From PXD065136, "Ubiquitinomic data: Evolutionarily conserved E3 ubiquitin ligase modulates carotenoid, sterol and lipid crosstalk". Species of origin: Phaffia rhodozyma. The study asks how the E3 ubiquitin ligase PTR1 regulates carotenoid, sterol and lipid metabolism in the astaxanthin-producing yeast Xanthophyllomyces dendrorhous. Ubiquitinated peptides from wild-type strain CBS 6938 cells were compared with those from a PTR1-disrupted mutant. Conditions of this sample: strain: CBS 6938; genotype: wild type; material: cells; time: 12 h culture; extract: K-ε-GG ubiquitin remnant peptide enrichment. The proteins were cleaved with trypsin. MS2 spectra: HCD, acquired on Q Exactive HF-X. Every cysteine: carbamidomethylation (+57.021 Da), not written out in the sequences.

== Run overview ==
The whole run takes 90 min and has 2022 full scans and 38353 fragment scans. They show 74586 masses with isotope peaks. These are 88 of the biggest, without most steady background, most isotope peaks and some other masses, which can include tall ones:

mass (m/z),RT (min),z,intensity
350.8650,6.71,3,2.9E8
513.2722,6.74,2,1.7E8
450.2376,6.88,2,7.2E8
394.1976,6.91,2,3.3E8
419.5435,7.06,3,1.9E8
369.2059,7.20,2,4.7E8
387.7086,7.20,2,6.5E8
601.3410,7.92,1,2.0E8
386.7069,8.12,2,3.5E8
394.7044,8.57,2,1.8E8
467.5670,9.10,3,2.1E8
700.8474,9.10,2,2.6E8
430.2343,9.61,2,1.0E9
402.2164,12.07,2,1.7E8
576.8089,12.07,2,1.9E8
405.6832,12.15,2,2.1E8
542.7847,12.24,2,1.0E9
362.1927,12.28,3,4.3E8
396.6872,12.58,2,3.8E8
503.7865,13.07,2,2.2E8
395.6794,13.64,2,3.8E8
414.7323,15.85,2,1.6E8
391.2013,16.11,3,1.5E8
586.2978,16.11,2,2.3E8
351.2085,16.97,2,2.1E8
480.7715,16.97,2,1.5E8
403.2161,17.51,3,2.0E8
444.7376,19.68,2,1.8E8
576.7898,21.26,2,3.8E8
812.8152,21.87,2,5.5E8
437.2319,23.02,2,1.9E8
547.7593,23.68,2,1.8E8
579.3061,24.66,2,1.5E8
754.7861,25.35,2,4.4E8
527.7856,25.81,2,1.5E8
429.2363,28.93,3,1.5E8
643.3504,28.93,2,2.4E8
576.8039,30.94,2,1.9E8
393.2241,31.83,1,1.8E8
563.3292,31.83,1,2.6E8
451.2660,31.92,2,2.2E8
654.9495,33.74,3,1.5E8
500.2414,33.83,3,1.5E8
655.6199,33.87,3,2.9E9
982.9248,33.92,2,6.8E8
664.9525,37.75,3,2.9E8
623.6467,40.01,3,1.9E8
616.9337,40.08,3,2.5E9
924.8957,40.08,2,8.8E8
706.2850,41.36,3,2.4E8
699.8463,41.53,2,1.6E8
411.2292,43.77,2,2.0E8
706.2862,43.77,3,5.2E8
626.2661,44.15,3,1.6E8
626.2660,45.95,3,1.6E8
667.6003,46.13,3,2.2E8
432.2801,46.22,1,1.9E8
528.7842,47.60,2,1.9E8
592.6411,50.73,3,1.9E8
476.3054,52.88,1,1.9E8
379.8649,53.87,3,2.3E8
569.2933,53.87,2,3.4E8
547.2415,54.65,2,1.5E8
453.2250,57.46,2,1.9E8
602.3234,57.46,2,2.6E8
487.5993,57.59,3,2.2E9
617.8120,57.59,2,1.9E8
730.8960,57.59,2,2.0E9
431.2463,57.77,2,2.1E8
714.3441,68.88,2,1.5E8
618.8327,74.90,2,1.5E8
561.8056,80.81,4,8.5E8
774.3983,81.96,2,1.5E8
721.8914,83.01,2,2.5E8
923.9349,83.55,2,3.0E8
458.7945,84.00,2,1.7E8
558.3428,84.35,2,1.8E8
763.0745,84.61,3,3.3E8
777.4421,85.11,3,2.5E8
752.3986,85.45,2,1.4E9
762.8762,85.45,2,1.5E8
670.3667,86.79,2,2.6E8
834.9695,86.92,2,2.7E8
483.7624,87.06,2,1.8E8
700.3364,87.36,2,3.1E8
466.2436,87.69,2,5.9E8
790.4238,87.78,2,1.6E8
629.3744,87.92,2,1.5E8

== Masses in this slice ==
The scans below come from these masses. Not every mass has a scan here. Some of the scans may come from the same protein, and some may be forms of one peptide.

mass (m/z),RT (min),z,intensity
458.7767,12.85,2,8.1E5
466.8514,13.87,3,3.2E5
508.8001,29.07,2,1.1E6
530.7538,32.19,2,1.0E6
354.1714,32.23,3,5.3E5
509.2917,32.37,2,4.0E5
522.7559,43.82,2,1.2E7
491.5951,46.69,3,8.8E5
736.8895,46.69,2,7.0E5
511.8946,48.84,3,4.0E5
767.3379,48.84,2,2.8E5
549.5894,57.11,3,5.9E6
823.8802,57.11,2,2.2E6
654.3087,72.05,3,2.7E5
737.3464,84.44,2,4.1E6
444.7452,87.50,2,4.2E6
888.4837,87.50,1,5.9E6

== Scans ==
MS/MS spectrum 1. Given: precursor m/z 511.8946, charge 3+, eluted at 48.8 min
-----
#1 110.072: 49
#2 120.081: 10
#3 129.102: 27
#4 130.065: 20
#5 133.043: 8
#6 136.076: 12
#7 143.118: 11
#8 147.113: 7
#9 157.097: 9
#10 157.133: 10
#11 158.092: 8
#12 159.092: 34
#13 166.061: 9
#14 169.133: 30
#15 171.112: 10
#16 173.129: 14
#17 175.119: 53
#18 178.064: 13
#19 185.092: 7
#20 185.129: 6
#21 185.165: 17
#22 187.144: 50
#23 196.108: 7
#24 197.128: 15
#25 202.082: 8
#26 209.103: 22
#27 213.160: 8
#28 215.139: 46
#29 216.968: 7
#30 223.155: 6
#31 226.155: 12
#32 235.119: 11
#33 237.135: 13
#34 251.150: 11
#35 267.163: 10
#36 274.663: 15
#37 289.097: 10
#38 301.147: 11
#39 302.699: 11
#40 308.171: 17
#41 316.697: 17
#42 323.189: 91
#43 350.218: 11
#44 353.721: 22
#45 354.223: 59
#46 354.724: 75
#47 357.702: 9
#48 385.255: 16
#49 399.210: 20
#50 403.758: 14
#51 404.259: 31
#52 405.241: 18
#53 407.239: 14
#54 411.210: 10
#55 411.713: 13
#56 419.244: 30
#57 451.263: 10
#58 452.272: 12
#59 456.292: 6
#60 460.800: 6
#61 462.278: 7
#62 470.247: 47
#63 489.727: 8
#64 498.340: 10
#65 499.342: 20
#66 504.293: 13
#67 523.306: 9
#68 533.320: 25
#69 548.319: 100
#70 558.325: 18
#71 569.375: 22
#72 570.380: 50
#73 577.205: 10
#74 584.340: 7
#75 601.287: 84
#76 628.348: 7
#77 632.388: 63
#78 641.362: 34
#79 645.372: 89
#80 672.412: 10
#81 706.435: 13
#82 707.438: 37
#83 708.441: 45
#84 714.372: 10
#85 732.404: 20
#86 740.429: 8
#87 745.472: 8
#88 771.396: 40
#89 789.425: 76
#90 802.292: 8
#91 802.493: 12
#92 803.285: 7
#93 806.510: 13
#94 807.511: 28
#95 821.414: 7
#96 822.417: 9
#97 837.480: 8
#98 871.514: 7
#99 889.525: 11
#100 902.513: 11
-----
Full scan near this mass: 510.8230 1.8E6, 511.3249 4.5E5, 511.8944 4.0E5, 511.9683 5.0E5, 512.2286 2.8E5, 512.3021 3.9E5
Sequences that fit: {"CQSNSWGIMASHR": 0.99}
From: phosphopyruvate hydratase (A0A0F7SMS0, Phaffia rhodozyma)
Ions assigned:
mz,ion
110.072,H immonium
133.043,a1
158.092,y1-NH3
159.092,W immonium
175.119,y1
289.097,b2
301.147,y5^2+
399.210,y3
470.247,y4
577.205,b5
601.287,y5
714.372,y6
771.396,y7
802.292,b7-H2O
803.285,b7-NH3

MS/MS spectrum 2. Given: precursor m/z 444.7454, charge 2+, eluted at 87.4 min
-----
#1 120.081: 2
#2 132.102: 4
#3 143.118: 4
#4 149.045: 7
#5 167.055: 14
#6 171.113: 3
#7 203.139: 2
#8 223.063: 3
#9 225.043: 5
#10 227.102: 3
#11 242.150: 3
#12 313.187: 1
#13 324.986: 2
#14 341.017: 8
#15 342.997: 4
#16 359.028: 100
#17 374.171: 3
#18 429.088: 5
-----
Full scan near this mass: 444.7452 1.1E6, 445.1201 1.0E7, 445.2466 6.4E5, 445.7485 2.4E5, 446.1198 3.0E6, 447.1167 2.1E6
Sequences that fit: {"GLAAPEFAL": 0.90}
From: phosphopyruvate hydratase (A0A0F7SMS0, Phaffia rhodozyma)
Ions assigned:
mz,ion
120.081,F immonium
132.102,y1
143.118,a2
171.113,b2
203.139,y2
242.150,b3
313.187,b4

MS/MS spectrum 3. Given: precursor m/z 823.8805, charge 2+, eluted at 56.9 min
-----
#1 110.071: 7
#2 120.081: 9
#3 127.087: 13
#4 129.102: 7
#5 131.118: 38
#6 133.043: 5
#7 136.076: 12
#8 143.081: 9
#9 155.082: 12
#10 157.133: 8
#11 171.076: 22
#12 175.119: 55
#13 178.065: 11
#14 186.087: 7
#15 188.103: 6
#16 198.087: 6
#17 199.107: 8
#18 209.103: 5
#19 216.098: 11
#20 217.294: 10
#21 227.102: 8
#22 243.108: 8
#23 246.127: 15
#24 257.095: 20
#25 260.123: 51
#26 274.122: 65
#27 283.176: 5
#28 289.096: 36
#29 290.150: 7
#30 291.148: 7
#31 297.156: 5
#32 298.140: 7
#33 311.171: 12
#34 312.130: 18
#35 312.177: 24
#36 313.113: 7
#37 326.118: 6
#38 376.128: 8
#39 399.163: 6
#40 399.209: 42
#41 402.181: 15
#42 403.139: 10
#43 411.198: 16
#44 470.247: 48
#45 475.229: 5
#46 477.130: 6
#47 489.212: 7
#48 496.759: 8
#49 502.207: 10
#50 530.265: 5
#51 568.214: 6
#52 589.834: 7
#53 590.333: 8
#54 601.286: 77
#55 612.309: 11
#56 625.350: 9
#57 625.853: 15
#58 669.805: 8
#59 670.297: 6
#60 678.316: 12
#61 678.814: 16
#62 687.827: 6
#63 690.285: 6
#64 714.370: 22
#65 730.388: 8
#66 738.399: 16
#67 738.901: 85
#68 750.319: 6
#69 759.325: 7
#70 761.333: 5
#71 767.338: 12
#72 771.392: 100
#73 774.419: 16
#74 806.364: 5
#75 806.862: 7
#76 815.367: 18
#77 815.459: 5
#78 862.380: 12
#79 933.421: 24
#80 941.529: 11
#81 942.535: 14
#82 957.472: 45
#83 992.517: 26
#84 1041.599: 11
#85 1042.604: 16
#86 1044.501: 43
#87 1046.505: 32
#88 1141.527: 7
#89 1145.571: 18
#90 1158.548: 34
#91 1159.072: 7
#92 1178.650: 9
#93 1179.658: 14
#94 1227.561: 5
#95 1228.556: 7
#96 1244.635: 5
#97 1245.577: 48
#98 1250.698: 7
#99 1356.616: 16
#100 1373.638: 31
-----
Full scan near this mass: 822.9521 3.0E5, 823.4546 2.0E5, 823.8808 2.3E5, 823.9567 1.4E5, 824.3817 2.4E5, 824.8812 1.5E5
Against scan 1, this peptide measures about 113.08 Da heavier. The peaks in common include scan 1's y1, y3, y4, y5, y6 and y7. Shifted by that mass: scan 1's b2 to 402.181 (b3 here), b5 to 690.285 (b6 here).
Sequences that fit: {"LCQSNSWGIMASHR": 0.99}
From: phosphopyruvate hydratase (A0A0F7SMS0, Phaffia rhodozyma)
Ions assigned:
mz,ion
110.071,H immonium
133.043,C(cam) immonium
175.119,y1
188.103,internal QS-CO
198.087,internal QS-H2O
216.098,internal QS
246.127,a2
274.122,b2
289.096,internal CQ
312.177,y2
376.128,internal CQS
399.209,y3
402.181,b3
470.247,y4
489.212,b4
601.286,y5
678.316,y12-H2O^2+
678.814,y12-NH3^2+
690.285,b6
714.370,y6
767.338,y13^2+
771.392,y7
815.367,p-NH3^2+
957.472,y8
1044.501,y9
1141.527,y10-NH3
1158.548,y10
1227.561,y11-H2O
1228.556,y11-NH3
1245.577,y11
1356.616,y12-NH3
1373.638,y12

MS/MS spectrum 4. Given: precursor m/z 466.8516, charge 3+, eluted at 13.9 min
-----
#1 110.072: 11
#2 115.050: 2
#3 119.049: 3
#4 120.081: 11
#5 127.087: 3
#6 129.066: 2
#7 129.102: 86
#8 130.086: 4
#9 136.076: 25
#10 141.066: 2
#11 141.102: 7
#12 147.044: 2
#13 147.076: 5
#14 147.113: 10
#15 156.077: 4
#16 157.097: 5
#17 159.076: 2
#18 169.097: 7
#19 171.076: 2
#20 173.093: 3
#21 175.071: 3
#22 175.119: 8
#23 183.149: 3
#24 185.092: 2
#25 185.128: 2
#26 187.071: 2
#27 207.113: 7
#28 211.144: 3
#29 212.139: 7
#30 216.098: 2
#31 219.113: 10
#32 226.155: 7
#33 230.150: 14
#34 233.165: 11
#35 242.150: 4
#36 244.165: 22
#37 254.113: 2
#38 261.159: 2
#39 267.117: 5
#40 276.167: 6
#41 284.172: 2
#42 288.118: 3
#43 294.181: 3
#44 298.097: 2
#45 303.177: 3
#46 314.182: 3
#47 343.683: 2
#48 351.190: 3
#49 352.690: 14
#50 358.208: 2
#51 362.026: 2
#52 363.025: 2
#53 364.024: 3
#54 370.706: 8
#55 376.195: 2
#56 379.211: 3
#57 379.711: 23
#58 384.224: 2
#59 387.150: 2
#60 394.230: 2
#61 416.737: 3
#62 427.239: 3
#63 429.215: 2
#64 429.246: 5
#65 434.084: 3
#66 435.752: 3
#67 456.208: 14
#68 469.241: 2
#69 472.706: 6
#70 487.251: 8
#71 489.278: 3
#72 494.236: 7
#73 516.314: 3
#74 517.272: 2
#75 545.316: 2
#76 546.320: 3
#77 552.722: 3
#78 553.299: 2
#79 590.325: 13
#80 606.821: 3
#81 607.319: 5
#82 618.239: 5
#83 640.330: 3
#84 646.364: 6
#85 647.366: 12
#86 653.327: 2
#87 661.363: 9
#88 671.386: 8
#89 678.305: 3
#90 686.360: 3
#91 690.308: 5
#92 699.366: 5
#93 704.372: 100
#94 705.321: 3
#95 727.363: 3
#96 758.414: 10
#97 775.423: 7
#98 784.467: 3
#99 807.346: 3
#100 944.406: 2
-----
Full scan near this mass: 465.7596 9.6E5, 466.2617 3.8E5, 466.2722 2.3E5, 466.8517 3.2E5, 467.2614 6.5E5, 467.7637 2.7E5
Sequences that fit: {"YMCHEACYHK": 0.90}
From: protein kinase C (A0A0F7SJV3, Phaffia rhodozyma)
Ions assigned:
mz,ion
110.072,H immonium
129.102,y1-H2O
130.086,y1-NH3
136.076,Y immonium
147.113,y1
267.117,a2
284.172,y2
472.706,y7^2+
552.722,y8^2+
618.239,y9^2+
678.305,y5
807.346,y6
944.406,y7

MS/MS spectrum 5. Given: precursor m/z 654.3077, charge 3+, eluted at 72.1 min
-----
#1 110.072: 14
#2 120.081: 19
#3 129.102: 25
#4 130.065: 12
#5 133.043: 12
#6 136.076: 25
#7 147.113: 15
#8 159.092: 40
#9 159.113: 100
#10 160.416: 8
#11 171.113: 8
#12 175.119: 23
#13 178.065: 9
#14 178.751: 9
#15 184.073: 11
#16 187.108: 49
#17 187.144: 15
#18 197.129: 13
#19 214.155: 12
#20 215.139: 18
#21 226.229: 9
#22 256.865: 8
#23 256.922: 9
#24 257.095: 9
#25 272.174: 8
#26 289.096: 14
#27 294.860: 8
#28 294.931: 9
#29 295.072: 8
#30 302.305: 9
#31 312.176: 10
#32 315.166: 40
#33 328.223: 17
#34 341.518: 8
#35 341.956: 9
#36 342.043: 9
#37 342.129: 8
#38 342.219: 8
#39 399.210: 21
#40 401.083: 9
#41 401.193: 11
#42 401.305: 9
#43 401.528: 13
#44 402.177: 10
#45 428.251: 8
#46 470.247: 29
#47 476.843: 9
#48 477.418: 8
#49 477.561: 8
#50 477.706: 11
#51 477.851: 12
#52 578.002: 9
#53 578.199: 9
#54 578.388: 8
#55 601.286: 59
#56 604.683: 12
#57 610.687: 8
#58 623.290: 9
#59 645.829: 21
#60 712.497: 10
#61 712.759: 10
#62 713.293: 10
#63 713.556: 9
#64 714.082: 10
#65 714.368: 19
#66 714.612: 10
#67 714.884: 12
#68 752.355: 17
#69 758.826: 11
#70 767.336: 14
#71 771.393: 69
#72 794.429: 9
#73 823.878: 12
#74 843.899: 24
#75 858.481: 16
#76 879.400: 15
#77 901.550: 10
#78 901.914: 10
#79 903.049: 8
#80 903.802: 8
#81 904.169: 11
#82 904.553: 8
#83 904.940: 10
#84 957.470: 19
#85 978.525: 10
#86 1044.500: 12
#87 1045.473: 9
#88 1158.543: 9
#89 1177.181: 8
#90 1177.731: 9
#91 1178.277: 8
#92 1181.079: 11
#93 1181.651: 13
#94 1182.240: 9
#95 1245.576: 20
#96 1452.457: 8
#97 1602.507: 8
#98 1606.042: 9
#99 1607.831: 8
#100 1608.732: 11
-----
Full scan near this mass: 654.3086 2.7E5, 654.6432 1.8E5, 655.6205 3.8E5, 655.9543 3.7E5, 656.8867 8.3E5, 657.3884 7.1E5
Against scan 3, the neutral mass is about 314.15 Da heavier. The peaks in common include that scan's y5, y6, y7, y8, y9, y10, y11 and y13^2+.
Sequences that fit: {"SVQLCQSNSWGIMASHR": 0.99}
From: phosphopyruvate hydratase (A0A0F7SMS0, Phaffia rhodozyma)
Ions assigned:
mz,ion
110.072,H immonium
133.043,C(cam) immonium
159.092,W immonium
159.113,a2
171.113,internal GI
175.119,y1
187.108,b2
289.096,internal CQ
312.176,y2
315.166,b3
399.210,y3
402.177,internal QLC
428.251,b4
470.247,y4
601.286,y5
623.290,y11^2+
714.368,y6
758.826,y13-NH3^2+
767.336,y13^2+
771.393,y7
823.878,y14^2+
879.400,y15-NH3^2+
957.470,y8
1044.500,y9
1158.543,y10
1245.576,y11

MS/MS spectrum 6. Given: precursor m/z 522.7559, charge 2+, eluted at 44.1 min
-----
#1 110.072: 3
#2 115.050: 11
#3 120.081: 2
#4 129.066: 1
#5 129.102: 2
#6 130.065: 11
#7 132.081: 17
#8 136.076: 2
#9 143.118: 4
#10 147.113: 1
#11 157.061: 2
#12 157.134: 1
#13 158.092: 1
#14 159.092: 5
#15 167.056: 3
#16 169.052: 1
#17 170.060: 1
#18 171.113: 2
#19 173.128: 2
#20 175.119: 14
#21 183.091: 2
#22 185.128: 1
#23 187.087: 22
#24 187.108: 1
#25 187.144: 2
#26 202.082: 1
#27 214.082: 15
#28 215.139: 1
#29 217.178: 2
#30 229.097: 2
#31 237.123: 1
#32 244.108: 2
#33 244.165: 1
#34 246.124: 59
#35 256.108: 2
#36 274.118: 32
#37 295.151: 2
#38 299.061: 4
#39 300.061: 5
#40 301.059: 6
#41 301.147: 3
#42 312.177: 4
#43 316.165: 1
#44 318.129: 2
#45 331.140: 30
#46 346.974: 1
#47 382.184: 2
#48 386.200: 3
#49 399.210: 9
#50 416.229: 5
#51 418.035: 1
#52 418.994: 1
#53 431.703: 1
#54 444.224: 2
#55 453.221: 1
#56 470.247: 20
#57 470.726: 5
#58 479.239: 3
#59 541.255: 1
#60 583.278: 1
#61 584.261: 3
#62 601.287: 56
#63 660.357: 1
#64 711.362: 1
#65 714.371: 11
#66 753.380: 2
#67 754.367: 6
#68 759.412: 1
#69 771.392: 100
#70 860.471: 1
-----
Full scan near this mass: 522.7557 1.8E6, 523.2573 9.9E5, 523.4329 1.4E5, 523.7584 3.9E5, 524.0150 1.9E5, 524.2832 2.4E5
Against scan 1, the neutral mass is about 489.16 Da lighter. Recurring here: scan 1's y1, y3, y4, y5, y5^2+, y6 and y7.
Sequences that fit: {"SWGIMASHR": 0.99}
From: phosphopyruvate hydratase (A0A0F7SMS0, Phaffia rhodozyma)
Ions assigned:
mz,ion
110.072,H immonium
143.118,internal GI-CO
158.092,y1-NH3
159.092,W immonium
171.113,internal GI
175.119,y1
244.108,internal WG
246.124,a2
256.108,b2-H2O
274.118,b2
295.151,y2-NH3
301.147,y5^2+
312.177,y2
331.140,b3
382.184,y3-NH3
386.200,y7^2+
399.210,y3
416.229,a4
444.224,b4
453.221,y4-NH3
470.247,y4
470.726,y8-NH3^2+
479.239,y8^2+
583.278,y5-H2O
584.261,y5-NH3
601.287,y5
714.371,y6
753.380,y7-H2O
754.367,y7-NH3
771.392,y7

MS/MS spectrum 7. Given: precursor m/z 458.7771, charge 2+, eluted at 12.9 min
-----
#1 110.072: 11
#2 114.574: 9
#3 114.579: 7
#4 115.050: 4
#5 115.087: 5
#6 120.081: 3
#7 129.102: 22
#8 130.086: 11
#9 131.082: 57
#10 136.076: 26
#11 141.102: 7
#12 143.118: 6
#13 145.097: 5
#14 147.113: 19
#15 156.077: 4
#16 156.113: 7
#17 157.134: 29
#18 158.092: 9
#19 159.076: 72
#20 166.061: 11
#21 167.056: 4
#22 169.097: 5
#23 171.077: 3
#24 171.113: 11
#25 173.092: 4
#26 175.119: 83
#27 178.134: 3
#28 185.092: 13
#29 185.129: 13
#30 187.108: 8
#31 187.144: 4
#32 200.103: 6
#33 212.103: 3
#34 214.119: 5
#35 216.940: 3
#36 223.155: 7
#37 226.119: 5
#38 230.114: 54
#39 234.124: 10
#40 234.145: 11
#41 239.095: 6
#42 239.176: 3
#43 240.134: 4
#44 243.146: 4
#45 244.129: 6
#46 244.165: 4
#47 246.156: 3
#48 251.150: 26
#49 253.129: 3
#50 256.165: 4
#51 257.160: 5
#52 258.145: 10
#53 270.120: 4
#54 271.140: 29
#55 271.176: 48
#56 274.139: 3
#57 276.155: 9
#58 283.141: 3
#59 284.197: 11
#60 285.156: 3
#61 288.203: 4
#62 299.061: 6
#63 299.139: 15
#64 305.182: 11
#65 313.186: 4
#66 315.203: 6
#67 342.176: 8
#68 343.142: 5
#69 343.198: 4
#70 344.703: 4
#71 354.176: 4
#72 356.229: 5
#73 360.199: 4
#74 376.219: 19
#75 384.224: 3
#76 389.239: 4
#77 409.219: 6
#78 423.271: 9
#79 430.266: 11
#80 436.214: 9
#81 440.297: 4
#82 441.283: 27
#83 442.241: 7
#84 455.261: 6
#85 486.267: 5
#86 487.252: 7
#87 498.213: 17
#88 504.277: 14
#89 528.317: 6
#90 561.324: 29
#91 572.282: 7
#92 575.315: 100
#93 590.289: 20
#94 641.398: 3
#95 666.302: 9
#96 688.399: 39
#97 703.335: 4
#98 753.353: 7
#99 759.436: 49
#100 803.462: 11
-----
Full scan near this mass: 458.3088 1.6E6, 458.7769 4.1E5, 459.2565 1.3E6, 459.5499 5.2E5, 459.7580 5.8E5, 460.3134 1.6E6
Sequences that fit: {"IK[GG]TAIEK": 0.70, "something else": 0.30}
From: phosphopyruvate hydratase (A0A0F7SMS0, Phaffia rhodozyma), if the peptide is right
Ions assigned:
mz,ion
129.102,y1-H2O
130.086,y1-NH3
147.113,y1
258.145,y2-H2O
276.155,y2
356.229,b2
389.239,y3
528.317,b4
561.324,y5
641.398,b5
803.462,y6

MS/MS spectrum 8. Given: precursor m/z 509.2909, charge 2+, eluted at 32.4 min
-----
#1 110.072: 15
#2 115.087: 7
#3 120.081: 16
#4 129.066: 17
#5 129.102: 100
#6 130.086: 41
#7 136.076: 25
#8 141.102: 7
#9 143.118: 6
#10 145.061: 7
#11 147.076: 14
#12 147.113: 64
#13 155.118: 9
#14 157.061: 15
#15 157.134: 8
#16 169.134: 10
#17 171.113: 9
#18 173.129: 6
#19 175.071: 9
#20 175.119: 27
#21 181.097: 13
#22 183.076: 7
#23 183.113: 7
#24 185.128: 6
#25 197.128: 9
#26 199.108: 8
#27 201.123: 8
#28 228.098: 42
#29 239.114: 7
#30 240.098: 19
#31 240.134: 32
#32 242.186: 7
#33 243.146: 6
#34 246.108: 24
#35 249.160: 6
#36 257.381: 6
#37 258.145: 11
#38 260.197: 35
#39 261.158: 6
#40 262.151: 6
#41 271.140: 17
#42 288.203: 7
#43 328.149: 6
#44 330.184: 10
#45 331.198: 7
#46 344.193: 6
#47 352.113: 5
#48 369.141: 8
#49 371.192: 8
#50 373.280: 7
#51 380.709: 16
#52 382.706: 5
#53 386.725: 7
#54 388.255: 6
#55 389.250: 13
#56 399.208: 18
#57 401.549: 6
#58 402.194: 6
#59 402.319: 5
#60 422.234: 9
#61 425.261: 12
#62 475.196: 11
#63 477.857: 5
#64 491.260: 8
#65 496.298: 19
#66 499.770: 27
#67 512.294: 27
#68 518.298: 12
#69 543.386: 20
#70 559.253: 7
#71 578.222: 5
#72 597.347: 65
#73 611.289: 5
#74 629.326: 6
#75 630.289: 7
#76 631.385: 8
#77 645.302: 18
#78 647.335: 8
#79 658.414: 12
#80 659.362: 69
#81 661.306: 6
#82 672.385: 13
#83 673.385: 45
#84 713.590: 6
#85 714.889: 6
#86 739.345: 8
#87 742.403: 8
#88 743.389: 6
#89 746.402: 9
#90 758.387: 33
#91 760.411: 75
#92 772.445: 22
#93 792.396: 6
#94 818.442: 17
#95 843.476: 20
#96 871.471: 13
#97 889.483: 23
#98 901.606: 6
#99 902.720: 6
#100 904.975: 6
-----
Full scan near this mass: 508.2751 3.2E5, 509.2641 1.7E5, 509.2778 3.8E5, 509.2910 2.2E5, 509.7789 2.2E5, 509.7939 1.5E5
Sequences that fit: {"KACN[Deamidated]GLLLK": 0.99}
From: phosphopyruvate hydratase (A0A0F7SMS0, Phaffia rhodozyma)
Ions assigned:
mz,ion
129.102,y1-H2O
130.086,y1-NH3
147.113,y1
183.113,b2-NH3
242.186,y2-H2O
260.197,y2
373.280,y3
475.196,b4
543.386,y5
645.302,b6
658.414,y6
758.387,b7
818.442,y7
843.476,a8
871.471,b8
889.483,y8

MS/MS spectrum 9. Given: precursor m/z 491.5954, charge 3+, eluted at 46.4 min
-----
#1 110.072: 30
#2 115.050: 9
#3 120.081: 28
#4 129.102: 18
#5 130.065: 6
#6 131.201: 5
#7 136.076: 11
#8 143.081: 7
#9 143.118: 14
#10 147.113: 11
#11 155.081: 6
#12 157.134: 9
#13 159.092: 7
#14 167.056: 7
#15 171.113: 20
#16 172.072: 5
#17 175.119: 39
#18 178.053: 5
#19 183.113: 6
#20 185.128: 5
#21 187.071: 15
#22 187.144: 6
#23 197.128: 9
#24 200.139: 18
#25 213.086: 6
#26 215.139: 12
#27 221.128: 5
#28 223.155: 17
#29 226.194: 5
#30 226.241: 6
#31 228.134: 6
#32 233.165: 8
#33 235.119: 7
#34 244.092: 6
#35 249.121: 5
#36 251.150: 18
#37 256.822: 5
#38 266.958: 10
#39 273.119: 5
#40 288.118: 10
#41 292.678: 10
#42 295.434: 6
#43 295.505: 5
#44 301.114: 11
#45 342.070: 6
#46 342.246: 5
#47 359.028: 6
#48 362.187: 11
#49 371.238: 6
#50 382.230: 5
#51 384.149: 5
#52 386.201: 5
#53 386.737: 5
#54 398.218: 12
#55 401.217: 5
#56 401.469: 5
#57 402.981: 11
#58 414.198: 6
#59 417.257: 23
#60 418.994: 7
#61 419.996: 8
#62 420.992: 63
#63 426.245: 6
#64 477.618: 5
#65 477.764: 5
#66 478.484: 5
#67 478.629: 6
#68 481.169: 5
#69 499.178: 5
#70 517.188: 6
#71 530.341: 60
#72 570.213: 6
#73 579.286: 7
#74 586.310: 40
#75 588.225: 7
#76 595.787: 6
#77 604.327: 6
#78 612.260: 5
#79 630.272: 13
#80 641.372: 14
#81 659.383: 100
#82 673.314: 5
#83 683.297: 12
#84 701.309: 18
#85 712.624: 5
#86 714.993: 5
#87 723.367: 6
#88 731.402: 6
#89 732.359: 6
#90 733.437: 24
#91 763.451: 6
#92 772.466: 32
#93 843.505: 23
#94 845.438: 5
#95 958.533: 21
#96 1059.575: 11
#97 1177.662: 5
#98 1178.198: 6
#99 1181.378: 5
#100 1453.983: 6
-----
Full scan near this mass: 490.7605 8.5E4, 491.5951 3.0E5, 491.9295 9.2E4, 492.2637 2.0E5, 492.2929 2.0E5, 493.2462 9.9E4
Sequences that fit: {"LGGGETDALEIK[GG]R": 0.99}
From: protein kinase C (A0A0F7SJV3, Phaffia rhodozyma)
Ions assigned:
mz,ion
115.050,internal GG
143.118,a2
157.134,internal AL-CO
171.113,b2
172.072,internal GGG
175.119,y1
185.128,internal AL
187.071,internal GE
200.139,a3
228.134,b3
244.092,internal GGE
288.118,internal GET
301.114,internal GGGE
386.201,a5
386.737,y5^2+
414.198,b5
417.257,y2
530.341,y3
612.260,b7-H2O
630.272,b7
641.372,y4-H2O
659.383,y4
673.314,a8
683.297,b8-H2O
701.309,b8
772.466,y5
843.505,y6
958.533,y7
1059.575,y8

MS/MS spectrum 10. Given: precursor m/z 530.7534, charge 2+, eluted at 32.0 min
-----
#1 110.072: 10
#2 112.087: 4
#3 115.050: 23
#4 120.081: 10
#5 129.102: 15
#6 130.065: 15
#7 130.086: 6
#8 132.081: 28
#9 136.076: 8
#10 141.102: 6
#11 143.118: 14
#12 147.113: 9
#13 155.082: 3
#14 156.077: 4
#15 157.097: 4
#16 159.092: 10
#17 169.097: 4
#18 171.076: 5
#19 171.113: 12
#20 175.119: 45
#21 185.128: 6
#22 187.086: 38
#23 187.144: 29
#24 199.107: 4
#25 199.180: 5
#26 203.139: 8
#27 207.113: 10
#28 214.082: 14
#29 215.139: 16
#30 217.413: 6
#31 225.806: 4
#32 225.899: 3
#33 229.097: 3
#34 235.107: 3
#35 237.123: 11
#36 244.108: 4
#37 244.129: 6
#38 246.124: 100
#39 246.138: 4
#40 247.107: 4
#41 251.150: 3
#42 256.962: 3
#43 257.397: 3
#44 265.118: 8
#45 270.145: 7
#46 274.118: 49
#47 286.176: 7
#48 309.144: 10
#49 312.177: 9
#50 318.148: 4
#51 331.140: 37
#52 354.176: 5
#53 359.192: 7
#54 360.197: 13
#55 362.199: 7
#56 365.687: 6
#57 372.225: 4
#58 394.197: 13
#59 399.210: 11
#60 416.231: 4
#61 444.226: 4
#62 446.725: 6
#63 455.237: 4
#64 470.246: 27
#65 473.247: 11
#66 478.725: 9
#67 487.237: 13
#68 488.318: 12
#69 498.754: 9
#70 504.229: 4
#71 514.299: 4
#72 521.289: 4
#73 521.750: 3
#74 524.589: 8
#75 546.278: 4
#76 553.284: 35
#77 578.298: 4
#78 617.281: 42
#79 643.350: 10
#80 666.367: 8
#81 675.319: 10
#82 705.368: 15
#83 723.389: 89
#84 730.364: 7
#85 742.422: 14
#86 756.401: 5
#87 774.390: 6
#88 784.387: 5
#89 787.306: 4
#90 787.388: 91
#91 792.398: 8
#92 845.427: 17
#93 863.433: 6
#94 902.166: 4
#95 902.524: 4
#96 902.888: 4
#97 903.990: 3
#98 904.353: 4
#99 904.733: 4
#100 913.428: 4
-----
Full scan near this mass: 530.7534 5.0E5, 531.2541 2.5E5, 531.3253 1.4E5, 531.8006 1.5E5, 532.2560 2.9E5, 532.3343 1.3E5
Against scan 6, this peptide measures about 16.00 Da heavier. The peaks in common include scan 6's b2, b3, b4, y1, y2, y3 and y4. Shifted by that mass, divided by the ion's charge: that scan's y5 to 617.281, y5^2+ to 309.144, y6 to 730.364, y7 to 787.388, y7^2+ to 394.197.
Sequences that fit: {"SWGIM[Oxidation]ASHR": 0.99}
From: phosphopyruvate hydratase (A0A0F7SMS0, Phaffia rhodozyma)
Ions assigned:
mz,ion
110.072,H immonium
112.087,R-NH3 immonium
159.092,W immonium
175.119,y1
246.124,a2
274.118,b2
309.144,y5^2+
312.177,y2
318.148,internal GIM[Oxidation]
331.140,b3
362.199,y7-CH4SO^2+
365.687,y6^2+
394.197,y7^2+
399.210,y3
416.231,a4
444.226,b4
455.237,y8-CH4SO^2+
470.246,y4
478.725,y8-NH3^2+
487.237,y8^2+
498.754,p-CH4SO^2+
504.229,internal WGIM[Oxidation]
521.750,p-H2O^2+
553.284,y5-CH4SO
617.281,y5
666.367,y6-CH4SO
723.389,y7-CH4SO
730.364,y6
787.388,y7

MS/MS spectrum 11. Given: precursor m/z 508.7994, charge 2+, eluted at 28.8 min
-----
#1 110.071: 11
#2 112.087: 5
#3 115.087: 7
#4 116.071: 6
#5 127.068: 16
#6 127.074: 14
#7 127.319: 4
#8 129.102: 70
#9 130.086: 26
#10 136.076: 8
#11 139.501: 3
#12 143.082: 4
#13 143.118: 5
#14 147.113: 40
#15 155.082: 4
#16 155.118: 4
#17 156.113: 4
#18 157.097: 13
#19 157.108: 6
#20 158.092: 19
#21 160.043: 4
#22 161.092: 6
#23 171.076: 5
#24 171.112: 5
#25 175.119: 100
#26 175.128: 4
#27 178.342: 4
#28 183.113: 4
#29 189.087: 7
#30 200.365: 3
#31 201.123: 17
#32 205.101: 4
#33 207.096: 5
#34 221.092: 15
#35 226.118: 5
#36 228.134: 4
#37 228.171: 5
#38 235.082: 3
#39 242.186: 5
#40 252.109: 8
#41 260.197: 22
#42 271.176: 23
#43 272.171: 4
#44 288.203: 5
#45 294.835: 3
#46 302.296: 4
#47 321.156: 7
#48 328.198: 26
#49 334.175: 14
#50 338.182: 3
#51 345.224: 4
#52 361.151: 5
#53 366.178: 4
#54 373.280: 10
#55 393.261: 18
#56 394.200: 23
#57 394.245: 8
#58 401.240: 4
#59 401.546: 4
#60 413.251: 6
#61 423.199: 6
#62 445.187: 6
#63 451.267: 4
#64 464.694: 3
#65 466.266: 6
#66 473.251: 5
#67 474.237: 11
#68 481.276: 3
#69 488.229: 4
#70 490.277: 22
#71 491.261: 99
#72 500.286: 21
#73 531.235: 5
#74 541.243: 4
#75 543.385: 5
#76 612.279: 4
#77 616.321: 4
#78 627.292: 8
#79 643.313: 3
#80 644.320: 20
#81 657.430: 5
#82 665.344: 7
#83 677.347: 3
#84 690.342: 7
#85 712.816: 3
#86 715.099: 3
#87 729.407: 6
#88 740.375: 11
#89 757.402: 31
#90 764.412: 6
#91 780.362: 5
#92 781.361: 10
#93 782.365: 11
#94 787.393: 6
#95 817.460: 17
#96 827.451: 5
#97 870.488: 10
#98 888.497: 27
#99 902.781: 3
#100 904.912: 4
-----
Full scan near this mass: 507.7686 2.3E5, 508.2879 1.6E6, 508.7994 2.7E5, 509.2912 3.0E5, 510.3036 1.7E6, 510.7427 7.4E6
Against scan 8, this peptide measures about 0.98 Da lighter. The peaks in common include that scan's y1, y2, y3 and y5. Shifted by that mass: that scan's b6 to 644.320, b7 to 757.402, b8 to 870.488, y6 to 657.430, y7 to 817.460.
Sequences that fit: {"KACNGLLLK": 0.99}
From: phosphopyruvate hydratase (A0A0F7SMS0, Phaffia rhodozyma)
Ions assigned:
mz,ion
129.102,y1-H2O
130.086,y1-NH3
147.113,y1
183.113,b2-NH3
242.186,y2-H2O
260.197,y2
373.280,y3
445.187,internal CNGL
500.286,p-NH3^2+
531.235,b5
543.385,y5
616.321,a6
627.292,b6-NH3
644.320,b6
657.430,y6
729.407,a7
740.375,b7-NH3
757.402,b7
817.460,y7
870.488,b8
888.497,y8

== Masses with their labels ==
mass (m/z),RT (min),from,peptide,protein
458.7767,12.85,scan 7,IK[GG]TAIEK (uncertain),"phosphopyruvate hydratase (A0A0F7SMS0), if the peptide is right"
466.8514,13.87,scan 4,YMCHEACYHK,protein kinase C (A0A0F7SJV3)
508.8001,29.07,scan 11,KACNGLLLK,phosphopyruvate hydratase (A0A0F7SMS0)
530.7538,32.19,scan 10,SWGIM[Oxidation]ASHR,phosphopyruvate hydratase (A0A0F7SMS0)
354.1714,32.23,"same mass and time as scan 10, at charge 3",SWGIM[Oxidation]ASHR,phosphopyruvate hydratase (A0A0F7SMS0)
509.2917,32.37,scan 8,KACN[Deamidated]GLLLK,phosphopyruvate hydratase (A0A0F7SMS0)
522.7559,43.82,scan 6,SWGIMASHR,phosphopyruvate hydratase (A0A0F7SMS0)
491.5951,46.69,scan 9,LGGGETDALEIK[GG]R,protein kinase C (A0A0F7SJV3)
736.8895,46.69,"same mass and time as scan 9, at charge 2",LGGGETDALEIK[GG]R,protein kinase C (A0A0F7SJV3)
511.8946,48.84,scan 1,CQSNSWGIMASHR,phosphopyruvate hydratase (A0A0F7SMS0)
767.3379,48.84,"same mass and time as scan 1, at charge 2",CQSNSWGIMASHR,phosphopyruvate hydratase (A0A0F7SMS0)
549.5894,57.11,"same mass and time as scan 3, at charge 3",LCQSNSWGIMASHR,phosphopyruvate hydratase (A0A0F7SMS0)
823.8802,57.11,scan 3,LCQSNSWGIMASHR,phosphopyruvate hydratase (A0A0F7SMS0)
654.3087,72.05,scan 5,SVQLCQSNSWGIMASHR,phosphopyruvate hydratase (A0A0F7SMS0)
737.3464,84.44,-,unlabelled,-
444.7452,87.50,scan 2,GLAAPEFAL,phosphopyruvate hydratase (A0A0F7SMS0)
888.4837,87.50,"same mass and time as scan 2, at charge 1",GLAAPEFAL,phosphopyruvate hydratase (A0A0F7SMS0)

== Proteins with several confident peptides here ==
- Scans 1, 2, 3, 5, 6, 8, 10 and 11: 6 peptides of phosphopyruvate hydratase (A0A0F7SMS0, Phaffia rhodozyma). These scans cover residues 337-345, 358-374 and 437-445 of its 445 residues. Scan 7 may belong here too.
- Scans 4 and 9: 2 peptides of protein kinase C (A0A0F7SJV3, Phaffia rhodozyma). These scans cover residues 464-473 and 1049-1061 of its 1134 residues.